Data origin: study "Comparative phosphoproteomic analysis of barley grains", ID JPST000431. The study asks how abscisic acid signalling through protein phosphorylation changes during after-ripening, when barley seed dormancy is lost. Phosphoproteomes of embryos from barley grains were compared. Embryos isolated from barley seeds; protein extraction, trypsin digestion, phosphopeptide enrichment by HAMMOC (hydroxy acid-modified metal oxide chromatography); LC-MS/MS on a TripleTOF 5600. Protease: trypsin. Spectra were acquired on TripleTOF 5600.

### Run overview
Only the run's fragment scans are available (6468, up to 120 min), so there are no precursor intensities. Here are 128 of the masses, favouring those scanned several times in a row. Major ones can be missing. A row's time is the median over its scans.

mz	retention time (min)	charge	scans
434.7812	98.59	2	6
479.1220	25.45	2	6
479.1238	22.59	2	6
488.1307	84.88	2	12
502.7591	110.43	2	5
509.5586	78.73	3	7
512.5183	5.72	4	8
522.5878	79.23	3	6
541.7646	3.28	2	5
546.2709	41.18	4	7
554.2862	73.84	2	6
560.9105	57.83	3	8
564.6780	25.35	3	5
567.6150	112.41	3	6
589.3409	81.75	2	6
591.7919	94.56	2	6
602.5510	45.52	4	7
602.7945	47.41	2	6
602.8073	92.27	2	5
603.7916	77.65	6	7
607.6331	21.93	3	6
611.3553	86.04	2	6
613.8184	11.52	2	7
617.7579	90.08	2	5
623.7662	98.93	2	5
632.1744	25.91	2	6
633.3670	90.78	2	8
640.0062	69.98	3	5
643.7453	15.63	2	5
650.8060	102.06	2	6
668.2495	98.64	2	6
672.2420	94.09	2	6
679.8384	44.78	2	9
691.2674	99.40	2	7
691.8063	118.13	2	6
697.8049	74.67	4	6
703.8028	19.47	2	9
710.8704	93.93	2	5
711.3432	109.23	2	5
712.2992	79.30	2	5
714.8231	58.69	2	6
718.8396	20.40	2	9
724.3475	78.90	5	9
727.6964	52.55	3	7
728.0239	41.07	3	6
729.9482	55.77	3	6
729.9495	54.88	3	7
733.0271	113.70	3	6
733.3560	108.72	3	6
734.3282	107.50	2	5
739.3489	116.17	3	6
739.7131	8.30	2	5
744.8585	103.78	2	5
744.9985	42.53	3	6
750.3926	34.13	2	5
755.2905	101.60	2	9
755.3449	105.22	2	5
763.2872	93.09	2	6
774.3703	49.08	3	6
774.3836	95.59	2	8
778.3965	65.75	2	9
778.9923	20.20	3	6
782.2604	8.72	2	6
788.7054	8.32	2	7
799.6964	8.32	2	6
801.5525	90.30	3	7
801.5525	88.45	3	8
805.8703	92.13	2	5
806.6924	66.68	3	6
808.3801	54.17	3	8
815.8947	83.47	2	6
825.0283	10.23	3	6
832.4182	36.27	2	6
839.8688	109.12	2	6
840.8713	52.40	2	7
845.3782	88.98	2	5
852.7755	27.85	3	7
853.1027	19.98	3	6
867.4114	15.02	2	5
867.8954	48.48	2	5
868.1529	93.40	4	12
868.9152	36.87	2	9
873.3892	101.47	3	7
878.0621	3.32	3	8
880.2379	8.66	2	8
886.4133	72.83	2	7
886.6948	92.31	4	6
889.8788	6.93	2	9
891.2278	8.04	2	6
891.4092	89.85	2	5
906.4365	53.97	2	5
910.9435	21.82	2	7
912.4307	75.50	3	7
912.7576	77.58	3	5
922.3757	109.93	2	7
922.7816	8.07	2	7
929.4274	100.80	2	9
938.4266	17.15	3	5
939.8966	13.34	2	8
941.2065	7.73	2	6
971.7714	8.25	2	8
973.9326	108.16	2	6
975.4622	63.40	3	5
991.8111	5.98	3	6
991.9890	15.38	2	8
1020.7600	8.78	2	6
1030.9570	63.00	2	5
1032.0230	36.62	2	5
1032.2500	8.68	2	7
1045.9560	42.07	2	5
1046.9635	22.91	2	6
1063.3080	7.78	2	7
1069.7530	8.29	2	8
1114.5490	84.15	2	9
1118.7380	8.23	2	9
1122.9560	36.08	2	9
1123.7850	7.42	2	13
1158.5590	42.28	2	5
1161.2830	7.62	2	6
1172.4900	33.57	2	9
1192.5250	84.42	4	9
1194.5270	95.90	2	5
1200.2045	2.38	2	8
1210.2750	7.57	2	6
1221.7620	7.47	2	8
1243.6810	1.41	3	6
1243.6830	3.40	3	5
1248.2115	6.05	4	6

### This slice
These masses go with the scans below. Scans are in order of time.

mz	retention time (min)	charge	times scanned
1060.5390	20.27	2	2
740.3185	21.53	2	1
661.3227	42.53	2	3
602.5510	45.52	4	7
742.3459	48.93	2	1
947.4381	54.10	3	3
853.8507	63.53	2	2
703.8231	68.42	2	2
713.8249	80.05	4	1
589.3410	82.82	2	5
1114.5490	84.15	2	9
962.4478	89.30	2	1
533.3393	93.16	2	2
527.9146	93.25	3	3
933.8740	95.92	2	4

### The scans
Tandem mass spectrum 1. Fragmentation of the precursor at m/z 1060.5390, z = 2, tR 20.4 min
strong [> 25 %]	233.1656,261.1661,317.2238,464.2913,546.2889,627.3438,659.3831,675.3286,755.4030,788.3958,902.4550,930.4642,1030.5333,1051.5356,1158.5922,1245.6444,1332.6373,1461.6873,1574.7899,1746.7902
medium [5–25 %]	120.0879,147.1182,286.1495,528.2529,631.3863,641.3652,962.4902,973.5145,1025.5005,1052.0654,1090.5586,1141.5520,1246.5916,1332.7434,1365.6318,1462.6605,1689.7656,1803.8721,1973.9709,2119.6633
Fragment annotation: {"y3": 317.2238, "y4": 464.2913, "y5": 627.3438, "y6": 755.4030, "y8": 973.5145, "y9": 1030.5333, "y10": 1158.5922, "y11": 1245.6444, "y12": 1332.6373, "y13": 1461.6873, "y14": 1574.7899, "y17^2+": 930.4642, "b5": 546.2889, "b6": 659.3831, "b9": 962.4902, "b10": 1090.5586, "b16": 1803.8721, "b18": 1973.9709, "y10-NH3": 1141.5520, "b6-H2O": 641.3652, "a2": 233.1656, "a6": 631.3863, "prec-H2O^2+": 1051.5356}
Proposed sequence: FLIGDIESSQGAFQYFGLK (high)

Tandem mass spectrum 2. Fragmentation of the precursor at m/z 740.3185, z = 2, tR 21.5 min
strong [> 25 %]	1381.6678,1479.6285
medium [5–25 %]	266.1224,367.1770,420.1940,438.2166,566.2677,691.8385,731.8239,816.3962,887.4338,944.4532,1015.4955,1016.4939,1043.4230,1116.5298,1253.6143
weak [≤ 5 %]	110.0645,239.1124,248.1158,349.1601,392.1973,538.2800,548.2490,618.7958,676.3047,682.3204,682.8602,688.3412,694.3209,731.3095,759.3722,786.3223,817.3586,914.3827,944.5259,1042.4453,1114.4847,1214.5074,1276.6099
Fragment annotation: {"y8": 786.3223, "y10": 914.3827, "y12": 1042.4453, "y14": 1214.5074, "b3": 266.1224, "b4": 367.1770, "b5": 438.2166, "b7": 566.2677, "b9": 694.3209, "y8-H3PO4": 688.3412, "y9-H3PO4": 759.3722, "y10-H3PO4": 816.3962, "y11-H3PO4": 887.4338, "y12-H3PO4": 944.4532, "y13-H3PO4": 1015.4955, "y14-H3PO4": 1116.5298, "y15-H3PO4": 1253.6143, "b3-H2O": 248.1158, "b4-H2O": 349.1601, "b5-H2O": 420.1940, "b7-H2O": 548.2490, "b9-H2O": 676.3047, "b16-H3PO4": 1276.6099, "a7": 538.2800, "prec-H2O^2+": 731.3095, "prec-NH3^2+": 731.8239}
Proposed sequence: AGHTAGAGAGAGTRAS[Phospho]S (low); or AGHTAGAGAGAGT[Phospho]RASS (very low); or AGHTAGAGAGAGTRASS[Phospho] (very low)
Same sequence; the site is what is uncertain.

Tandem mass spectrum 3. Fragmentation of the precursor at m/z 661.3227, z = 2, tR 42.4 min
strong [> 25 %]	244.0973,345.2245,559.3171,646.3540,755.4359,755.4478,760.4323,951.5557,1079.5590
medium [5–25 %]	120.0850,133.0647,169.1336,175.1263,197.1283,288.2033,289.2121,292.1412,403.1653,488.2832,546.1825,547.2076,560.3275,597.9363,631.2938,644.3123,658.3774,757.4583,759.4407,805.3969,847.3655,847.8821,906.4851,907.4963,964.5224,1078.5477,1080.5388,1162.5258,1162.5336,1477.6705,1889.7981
Fragment annotation: {"y2": 288.2033, "y4": 488.2832, "y5": 559.3171, "y6": 646.3540, "y7": 759.4407, "y10": 1078.5477, "b2": 244.0973, "b5-NH3": 546.1825}
Proposed sequence: DQN[Deamidated]GFISAAELR (very low)

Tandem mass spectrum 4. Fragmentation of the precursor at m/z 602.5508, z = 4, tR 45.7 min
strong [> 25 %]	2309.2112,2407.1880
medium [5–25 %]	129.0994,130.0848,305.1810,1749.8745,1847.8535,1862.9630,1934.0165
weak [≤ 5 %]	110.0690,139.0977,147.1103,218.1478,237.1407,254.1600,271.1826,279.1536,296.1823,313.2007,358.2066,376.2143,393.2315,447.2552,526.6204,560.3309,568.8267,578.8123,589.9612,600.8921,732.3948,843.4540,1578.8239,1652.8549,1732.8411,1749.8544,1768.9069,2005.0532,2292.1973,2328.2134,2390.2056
Fragment annotation: {"y1": 147.1103, "y2": 218.1478, "y3": 305.1810, "y4": 376.2143, "y5": 447.2552, "y6": 560.3309, "y8": 732.3948, "b4^2+": 254.1600, "b16": 1732.8411, "b17": 1847.8535, "y1-NH3": 130.0848, "y4-H2O": 358.2066, "b2-NH3": 296.1823, "b3-NH3": 393.2315, "b7-NH3": 843.4540, "b17-H3PO4": 1749.8544, "b18-H3PO4": 1862.9630, "b19-H3PO4": 1934.0165, "b20-H3PO4": 2005.0532, "immonium H": 110.0690}
Proposed sequence: RRPPPQQHRPS[Phospho]GGGSGDLAASAK (low); or RRPPPQQHRPSGGGS[Phospho]GDLAASAK (low)
Same sequence; the site is what is uncertain.

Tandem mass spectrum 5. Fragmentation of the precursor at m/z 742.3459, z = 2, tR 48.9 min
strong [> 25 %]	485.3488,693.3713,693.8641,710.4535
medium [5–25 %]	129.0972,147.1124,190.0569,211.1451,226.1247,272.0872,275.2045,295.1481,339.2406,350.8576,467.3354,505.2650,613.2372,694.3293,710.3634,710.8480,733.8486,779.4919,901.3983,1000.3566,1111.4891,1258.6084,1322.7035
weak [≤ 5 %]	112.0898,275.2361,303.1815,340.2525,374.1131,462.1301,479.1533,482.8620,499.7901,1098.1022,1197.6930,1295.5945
Fragment annotation: {"y1": 147.1124, "y2": 275.2045, "y4": 485.3488, "y6": 710.4535, "b1": 190.0569, "b4": 479.1533, "y4-H2O": 467.3354, "y7-H3PO4": 779.4919, "b10-H3PO4": 1111.4891, "prec-H3PO4^2+": 693.3713, "internal-PLK": 339.2406}
Proposed sequence: [Acetyl]-M[Oxidation]DSSKS[Phospho]PQPLKK (high)

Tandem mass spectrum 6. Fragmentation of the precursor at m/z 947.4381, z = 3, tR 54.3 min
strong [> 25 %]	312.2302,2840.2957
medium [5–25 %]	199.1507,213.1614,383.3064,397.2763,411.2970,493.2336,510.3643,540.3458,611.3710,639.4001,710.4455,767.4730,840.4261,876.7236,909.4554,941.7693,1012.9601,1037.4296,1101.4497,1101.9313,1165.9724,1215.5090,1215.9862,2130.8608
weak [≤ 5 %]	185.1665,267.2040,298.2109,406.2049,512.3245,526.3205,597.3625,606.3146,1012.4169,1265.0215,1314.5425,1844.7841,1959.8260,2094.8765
Fragment annotation: {"y17": 2130.8608, "y18^2+": 1101.4497, "y21^2+": 1265.0215, "y22^3+": 876.7236, "b2": 213.1614, "b3": 312.2302, "b6": 639.4001, "b7": 710.4455, "a2": 185.1665, "prec-NH3^3+": 941.7693, "prec": 2840.2957, "internal-VVLV": 411.2970}
Proposed sequence: LVVLVDAM[Oxidation]S[Phospho]SKQLEEEAAEGFS[Phospho]RR (very low); or LVVLVDAM[Oxidation]SS[Phospho]KQLEEEAAEGFS[Phospho]RR (very low); or LVVLVDAM[Oxidation]S[Phospho]S[Phospho]KQLEEEAAEGFSRR (very low)
Same sequence; the site is what is uncertain.

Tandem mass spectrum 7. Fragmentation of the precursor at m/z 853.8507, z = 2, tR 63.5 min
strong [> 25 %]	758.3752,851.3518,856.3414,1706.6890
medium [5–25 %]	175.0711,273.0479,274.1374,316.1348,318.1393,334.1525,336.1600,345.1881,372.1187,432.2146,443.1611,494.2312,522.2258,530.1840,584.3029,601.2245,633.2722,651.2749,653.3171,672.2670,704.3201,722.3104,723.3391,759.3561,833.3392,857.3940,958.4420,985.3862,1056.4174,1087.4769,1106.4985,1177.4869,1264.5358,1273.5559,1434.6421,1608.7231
Fragment annotation: {"y2": 273.0479, "y3": 372.1187, "y4": 443.1611, "y5": 530.1840, "y6": 601.2245, "y7": 672.2670, "y9": 856.3414, "y10": 985.3862, "y11": 1056.4174, "b3": 336.1600, "b4": 522.2258, "b5": 651.2749, "b6": 722.3104, "b7": 851.3518, "b10": 1106.4985, "b12": 1264.5358, "b14": 1434.6421, "y2-H3PO4": 175.0711, "y3-H3PO4": 274.1374, "y5-H3PO4": 432.2146, "y9-H3PO4": 758.3752, "y11-H3PO4": 958.4420, "y12-H3PO4": 1087.4769, "y13-H3PO4": 1273.5559, "b3-H2O": 318.1393, "b5-H2O": 633.2722, "b7-H2O": 833.3392, "prec": 1706.6890, "internal-FW": 334.1525}
Proposed sequence: TSFWEAEPSAASAVSS[Phospho] (medium); or TSFWEAEPSAASAVS[Phospho]S (very low)
Same sequence; the site is what is uncertain.

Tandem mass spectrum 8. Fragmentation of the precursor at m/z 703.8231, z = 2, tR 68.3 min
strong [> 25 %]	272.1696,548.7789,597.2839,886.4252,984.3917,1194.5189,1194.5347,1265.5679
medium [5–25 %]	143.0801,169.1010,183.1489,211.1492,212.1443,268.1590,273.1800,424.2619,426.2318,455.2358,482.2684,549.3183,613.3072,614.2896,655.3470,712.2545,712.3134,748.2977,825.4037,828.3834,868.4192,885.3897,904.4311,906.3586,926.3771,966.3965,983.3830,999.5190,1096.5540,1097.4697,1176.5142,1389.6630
Fragment annotation: {"y2": 272.1696, "y8": 926.3771, "y9": 983.3830, "b2": 143.0801, "b5": 424.2619, "y4-H3PO4": 455.2358, "y6-H3PO4": 613.3072, "y8-H3PO4": 828.3834, "y11-NH3": 1176.5142}
Proposed sequence: AAAPLGSQGTNS[Phospho]PR (fairly high)

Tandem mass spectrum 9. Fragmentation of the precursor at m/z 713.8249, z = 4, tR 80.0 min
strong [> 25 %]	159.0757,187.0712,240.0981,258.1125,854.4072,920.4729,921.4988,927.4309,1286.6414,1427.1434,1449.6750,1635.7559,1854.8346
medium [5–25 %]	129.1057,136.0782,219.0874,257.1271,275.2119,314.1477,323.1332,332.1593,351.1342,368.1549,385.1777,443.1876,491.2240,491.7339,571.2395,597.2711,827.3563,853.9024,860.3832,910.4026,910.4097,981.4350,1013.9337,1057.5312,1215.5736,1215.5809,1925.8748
Fragment annotation: {"y2": 275.2119, "y9": 920.4729, "y10": 1057.5312, "y12": 1215.5809, "y13": 1286.6414, "y14": 1449.6750, "y16": 1635.7559, "y17^2+": 853.9024, "y18^2+": 927.4309, "b2": 187.0712, "b3": 258.1125, "b5": 443.1876, "b6": 571.2395, "b8": 827.3563, "b3-H2O": 240.0981, "b9-H2O": 910.4026, "b10-H2O": 981.4350, "a2": 159.0757, "internal-GQQ": 314.1477, "immonium Y": 136.0782}
Proposed sequence: DAAGQQQQTAM[Oxidation]AGEYAGTHGTEATGEKK (high)

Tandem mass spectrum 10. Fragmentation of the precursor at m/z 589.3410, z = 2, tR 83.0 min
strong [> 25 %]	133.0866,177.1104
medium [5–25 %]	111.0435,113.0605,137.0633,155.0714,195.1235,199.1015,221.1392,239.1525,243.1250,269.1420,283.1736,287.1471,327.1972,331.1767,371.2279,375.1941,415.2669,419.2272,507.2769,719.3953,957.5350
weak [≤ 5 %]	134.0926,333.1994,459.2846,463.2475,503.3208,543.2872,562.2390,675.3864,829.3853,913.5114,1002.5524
Fragment annotation: none
Proposed sequence: not identified

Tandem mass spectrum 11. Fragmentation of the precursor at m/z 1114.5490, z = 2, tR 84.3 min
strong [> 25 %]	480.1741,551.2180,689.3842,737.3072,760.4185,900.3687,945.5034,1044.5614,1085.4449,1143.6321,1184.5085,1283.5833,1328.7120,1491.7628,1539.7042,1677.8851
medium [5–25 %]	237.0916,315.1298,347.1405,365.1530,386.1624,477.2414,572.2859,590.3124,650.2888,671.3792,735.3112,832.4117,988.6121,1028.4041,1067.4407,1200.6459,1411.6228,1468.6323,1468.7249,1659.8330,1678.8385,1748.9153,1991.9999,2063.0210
Fragment annotation: {"y2": 237.0916, "y3": 365.1530, "y4": 480.1741, "y5": 551.2180, "y6": 650.2888, "y7": 737.3072, "y8": 900.3687, "y10": 1085.4449, "y11": 1184.5085, "y12": 1283.5833, "y13": 1411.6228, "y15": 1539.7042, "b5": 590.3124, "b6": 689.3842, "b7": 760.4185, "b9": 945.5034, "b10": 1044.5614, "b11": 1143.6321, "b12": 1200.6459, "b13": 1328.7120, "b14": 1491.7628, "b16": 1677.8851, "b17": 1748.9153, "b19": 1991.9999, "b20": 2063.0210, "y10-H2O": 1067.4407, "b6-H2O": 671.3792, "b16-H2O": 1659.8330, "internal-ADQ": 315.1298, "internal-ADQA": 386.1624}
Proposed sequence: IVTEFVAGQVVGQYSVADQAM[Oxidation] (high)

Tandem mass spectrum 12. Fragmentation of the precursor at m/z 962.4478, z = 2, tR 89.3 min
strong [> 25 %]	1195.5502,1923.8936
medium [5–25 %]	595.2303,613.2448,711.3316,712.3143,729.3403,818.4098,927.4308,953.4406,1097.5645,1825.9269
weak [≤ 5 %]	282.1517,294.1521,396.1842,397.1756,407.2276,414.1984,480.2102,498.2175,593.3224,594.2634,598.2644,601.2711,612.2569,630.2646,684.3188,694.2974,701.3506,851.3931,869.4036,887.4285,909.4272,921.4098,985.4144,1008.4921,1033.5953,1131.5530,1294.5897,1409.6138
Fragment annotation: {"y2": 294.1521, "y3": 407.2276, "y4": 593.3224, "y6": 818.4098, "y7": 985.4144, "y9": 1195.5502, "b4": 414.1984, "b6": 630.2646, "b7": 729.3403, "y7-H3PO4": 887.4285, "y9-H3PO4": 1097.5645, "y9-CH4SO": 1131.5530, "b4-H2O": 396.1842, "b4-NH3": 397.1756, "b5-NH3": 498.2175, "b6-H2O": 612.2569, "b6-NH3": 613.2448, "b7-H2O": 711.3316, "b7-NH3": 712.3143, "b10-H3PO4": 1008.4921, "prec-H2O^2+": 953.4406}
Proposed sequence: QGLDTDVPLS[Phospho]PQWLM[Oxidation]K (high)

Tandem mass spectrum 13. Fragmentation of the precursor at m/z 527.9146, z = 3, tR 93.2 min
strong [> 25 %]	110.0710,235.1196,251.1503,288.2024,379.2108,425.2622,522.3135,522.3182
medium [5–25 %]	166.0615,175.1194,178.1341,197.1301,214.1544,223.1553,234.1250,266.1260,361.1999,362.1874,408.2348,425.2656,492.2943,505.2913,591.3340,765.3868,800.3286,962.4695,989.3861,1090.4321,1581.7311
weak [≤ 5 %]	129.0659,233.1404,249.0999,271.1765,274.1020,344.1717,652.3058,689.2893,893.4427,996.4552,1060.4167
Fragment annotation: {"y1": 175.1194, "y6": 765.3868, "y8": 1060.4167, "b5": 522.3135, "y8-H3PO4": 962.4695, "b7-NH3": 800.3286, "prec": 1581.7311, "internal-HLLQ": 492.2943, "immonium H": 110.0710}
Proposed sequence: TGHLLQS[Phospho]S[Phospho]LPRGR (very low); or PSPRPSPSSS[Phospho]LYAR (very low); or T[Phospho]GHLLQSS[Phospho]LPRGR (very low)

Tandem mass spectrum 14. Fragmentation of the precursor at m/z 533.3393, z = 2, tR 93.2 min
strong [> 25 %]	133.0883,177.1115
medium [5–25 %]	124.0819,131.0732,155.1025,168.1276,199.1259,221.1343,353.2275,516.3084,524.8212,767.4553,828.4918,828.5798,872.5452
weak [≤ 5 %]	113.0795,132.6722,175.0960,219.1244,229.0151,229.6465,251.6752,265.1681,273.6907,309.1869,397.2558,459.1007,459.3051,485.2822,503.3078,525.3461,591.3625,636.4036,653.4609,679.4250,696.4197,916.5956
Fragment annotation: none
Proposed sequence: unassigned

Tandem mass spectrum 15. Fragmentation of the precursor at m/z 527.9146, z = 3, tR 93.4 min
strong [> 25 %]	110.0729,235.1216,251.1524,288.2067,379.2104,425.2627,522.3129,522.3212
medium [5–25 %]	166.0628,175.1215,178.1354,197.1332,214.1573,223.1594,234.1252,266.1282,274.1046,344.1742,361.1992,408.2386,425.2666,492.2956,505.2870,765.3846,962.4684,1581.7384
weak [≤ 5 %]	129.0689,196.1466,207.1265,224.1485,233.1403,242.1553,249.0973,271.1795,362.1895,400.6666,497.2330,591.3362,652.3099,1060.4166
Fragment annotation: {"y1": 175.1215, "y6": 765.3846, "y8": 1060.4166, "b5": 522.3129, "y8-H3PO4": 962.4684, "b7-NH3^2+": 400.6666, "prec": 1581.7384, "internal-HLLQ": 492.2956, "immonium H": 110.0729}
Proposed sequence: TGHLLQS[Phospho]S[Phospho]LPRGR (very low); or LHSPRVAGGGYMT[Phospho]R (very low); or T[Phospho]GHLLQSS[Phospho]LPRGR (very low)

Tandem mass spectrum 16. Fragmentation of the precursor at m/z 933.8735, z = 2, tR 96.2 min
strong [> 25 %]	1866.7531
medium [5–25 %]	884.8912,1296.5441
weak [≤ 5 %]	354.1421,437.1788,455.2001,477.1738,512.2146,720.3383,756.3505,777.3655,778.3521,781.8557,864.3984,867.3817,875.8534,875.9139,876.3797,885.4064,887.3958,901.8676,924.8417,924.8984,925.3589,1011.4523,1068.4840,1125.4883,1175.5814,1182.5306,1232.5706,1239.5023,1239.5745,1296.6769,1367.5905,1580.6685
Fragment annotation: {"y6": 720.3383, "y7": 777.3655, "y8": 864.3984, "y9": 1011.4523, "y10": 1068.4840, "y11": 1125.4883, "y12": 1182.5306, "y13": 1239.5745, "y15": 1367.5905, "y17^2+": 756.3505, "y14-CH4SO": 1232.5706, "y18-H3PO4": 1580.6685, "prec-H3PO4^2+": 884.8912, "prec-CH4SO^2+": 901.8676, "prec-NH3^2+": 925.3589}
Proposed sequence: TSS[Phospho]SGAGGGGGFSGGNNM[Oxidation]LR (very low); or TSSS[Phospho]GAGGGGGFSGGNNM[Oxidation]LR (very low); or TS[Phospho]SSGAGGGGGFSGGNNM[Oxidation]LR (very low); or T[Phospho]SSSGAGGGGGFSGGNNM[Oxidation]LR (very low)
Same sequence; the site is what is uncertain.

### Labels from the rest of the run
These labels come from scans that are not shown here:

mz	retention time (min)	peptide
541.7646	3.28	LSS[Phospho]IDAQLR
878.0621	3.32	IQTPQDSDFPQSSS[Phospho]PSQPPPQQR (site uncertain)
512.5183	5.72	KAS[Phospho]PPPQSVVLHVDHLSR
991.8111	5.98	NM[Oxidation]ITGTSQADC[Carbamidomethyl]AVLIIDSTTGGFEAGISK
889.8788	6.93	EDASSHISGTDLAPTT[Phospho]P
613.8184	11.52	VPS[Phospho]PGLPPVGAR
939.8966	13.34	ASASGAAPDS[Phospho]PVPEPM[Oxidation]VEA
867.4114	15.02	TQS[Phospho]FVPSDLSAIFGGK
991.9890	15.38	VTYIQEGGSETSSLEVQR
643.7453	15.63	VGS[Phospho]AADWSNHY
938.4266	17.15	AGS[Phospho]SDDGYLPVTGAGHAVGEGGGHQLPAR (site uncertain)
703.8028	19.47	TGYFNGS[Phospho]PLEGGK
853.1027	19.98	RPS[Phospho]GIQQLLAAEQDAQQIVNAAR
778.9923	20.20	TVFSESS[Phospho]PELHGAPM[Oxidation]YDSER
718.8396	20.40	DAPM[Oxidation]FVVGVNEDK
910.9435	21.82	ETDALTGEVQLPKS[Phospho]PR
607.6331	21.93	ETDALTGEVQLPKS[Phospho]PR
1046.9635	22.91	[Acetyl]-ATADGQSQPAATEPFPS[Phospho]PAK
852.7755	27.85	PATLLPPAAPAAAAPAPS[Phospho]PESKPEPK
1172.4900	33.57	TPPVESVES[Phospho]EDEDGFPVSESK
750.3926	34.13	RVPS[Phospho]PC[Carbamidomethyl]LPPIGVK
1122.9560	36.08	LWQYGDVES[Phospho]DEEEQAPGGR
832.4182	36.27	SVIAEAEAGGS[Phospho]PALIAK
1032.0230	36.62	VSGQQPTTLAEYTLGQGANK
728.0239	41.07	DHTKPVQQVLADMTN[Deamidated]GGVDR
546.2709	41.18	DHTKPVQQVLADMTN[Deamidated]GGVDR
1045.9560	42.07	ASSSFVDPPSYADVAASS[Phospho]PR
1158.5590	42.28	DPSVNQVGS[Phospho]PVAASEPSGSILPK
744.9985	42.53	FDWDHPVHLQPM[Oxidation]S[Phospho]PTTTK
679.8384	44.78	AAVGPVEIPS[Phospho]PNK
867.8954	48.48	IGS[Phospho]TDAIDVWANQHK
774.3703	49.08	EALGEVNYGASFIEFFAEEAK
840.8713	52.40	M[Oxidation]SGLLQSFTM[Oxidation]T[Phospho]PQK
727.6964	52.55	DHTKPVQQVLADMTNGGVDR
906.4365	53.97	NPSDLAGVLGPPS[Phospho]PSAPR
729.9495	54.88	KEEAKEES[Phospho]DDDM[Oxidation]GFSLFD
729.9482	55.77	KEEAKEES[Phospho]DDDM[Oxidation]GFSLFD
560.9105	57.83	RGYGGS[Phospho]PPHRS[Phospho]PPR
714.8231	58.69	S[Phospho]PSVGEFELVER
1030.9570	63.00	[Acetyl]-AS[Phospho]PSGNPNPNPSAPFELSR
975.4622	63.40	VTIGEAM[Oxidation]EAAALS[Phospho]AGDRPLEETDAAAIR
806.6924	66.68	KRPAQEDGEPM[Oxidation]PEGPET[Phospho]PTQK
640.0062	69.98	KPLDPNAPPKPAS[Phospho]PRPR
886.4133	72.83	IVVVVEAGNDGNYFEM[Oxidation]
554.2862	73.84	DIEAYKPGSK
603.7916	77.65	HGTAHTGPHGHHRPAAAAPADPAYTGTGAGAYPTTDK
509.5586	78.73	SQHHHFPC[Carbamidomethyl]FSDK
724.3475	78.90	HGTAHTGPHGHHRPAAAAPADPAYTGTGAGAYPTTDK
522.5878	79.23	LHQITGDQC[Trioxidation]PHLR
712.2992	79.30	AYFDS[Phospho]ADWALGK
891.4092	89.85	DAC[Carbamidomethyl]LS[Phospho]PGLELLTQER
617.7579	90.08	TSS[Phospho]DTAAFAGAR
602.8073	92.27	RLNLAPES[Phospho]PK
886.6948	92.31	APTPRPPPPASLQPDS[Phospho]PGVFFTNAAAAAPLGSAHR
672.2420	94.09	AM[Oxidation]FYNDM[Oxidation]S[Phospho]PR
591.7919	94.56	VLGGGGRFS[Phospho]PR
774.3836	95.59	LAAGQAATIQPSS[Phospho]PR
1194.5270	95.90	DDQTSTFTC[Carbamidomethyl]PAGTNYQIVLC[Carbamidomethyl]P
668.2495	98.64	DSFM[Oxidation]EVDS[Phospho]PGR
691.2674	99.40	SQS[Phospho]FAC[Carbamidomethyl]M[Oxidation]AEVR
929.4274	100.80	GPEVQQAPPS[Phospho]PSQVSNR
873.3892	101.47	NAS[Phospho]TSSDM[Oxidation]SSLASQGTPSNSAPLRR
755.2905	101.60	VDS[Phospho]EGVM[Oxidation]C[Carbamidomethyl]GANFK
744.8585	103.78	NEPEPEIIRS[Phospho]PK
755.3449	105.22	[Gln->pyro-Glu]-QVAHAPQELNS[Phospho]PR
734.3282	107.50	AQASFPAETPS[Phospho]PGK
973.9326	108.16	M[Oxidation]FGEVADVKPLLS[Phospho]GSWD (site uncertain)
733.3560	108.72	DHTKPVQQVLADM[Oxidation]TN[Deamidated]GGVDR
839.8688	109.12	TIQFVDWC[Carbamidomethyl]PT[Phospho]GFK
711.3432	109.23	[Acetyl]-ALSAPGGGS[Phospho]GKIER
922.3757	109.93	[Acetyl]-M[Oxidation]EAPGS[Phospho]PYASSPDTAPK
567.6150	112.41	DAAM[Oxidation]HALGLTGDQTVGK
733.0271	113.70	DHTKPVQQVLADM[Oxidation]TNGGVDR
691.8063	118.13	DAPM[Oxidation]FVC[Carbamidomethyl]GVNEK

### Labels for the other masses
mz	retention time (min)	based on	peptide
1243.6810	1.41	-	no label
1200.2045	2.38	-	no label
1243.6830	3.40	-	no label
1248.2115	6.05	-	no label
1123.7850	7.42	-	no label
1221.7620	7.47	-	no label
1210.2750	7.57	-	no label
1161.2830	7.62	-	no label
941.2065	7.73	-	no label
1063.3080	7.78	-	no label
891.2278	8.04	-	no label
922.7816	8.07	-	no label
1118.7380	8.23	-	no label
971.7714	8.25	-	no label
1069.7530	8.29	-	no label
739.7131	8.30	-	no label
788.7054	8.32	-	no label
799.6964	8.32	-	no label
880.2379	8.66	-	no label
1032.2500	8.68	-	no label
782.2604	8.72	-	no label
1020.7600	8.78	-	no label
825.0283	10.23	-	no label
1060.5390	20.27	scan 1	FLIGDIESSQGAFQYFGLK
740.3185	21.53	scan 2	AGHTAGAGAGAGTRAS[Phospho]S (site uncertain)
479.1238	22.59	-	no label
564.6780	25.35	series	likely an ethoxylated polymer, one of a series with steps of C2H4O
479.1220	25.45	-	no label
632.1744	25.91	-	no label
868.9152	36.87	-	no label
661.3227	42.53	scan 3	DQN[Deamidated]GFISAAELR (only a guess)
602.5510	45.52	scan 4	RRPPPQQHRPS[Phospho]GGGSGDLAASAK (site uncertain)
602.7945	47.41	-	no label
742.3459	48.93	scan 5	[Acetyl]-M[Oxidation]DSSKS[Phospho]PQPLKK
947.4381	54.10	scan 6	LVVLVDAM[Oxidation]S[Phospho]SKQLEEEAAEGFS[Phospho]RR (only a guess)
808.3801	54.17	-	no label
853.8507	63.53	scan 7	TSFWEAEPSAASAVSS[Phospho] (site uncertain)
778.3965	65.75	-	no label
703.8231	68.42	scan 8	AAAPLGSQGTNS[Phospho]PR
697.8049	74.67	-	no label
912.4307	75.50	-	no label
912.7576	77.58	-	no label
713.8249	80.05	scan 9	DAAGQQQQTAM[Oxidation]AGEYAGTHGTEATGEKK
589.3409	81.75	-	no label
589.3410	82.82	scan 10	no label
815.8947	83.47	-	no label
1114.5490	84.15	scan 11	IVTEFVAGQVVGQYSVADQAM[Oxidation]
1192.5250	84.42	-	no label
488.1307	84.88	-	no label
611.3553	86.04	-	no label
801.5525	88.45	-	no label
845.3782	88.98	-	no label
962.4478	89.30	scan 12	QGLDTDVPLS[Phospho]PQWLM[Oxidation]K
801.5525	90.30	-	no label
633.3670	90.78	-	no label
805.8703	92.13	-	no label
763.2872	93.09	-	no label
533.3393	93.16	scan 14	no label
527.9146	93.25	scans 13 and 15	TGHLLQS[Phospho]S[Phospho]LPRGR (only a guess)
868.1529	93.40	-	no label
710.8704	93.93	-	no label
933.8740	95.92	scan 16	TSS[Phospho]SGAGGGGGFSGGNNM[Oxidation]LR (site uncertain)
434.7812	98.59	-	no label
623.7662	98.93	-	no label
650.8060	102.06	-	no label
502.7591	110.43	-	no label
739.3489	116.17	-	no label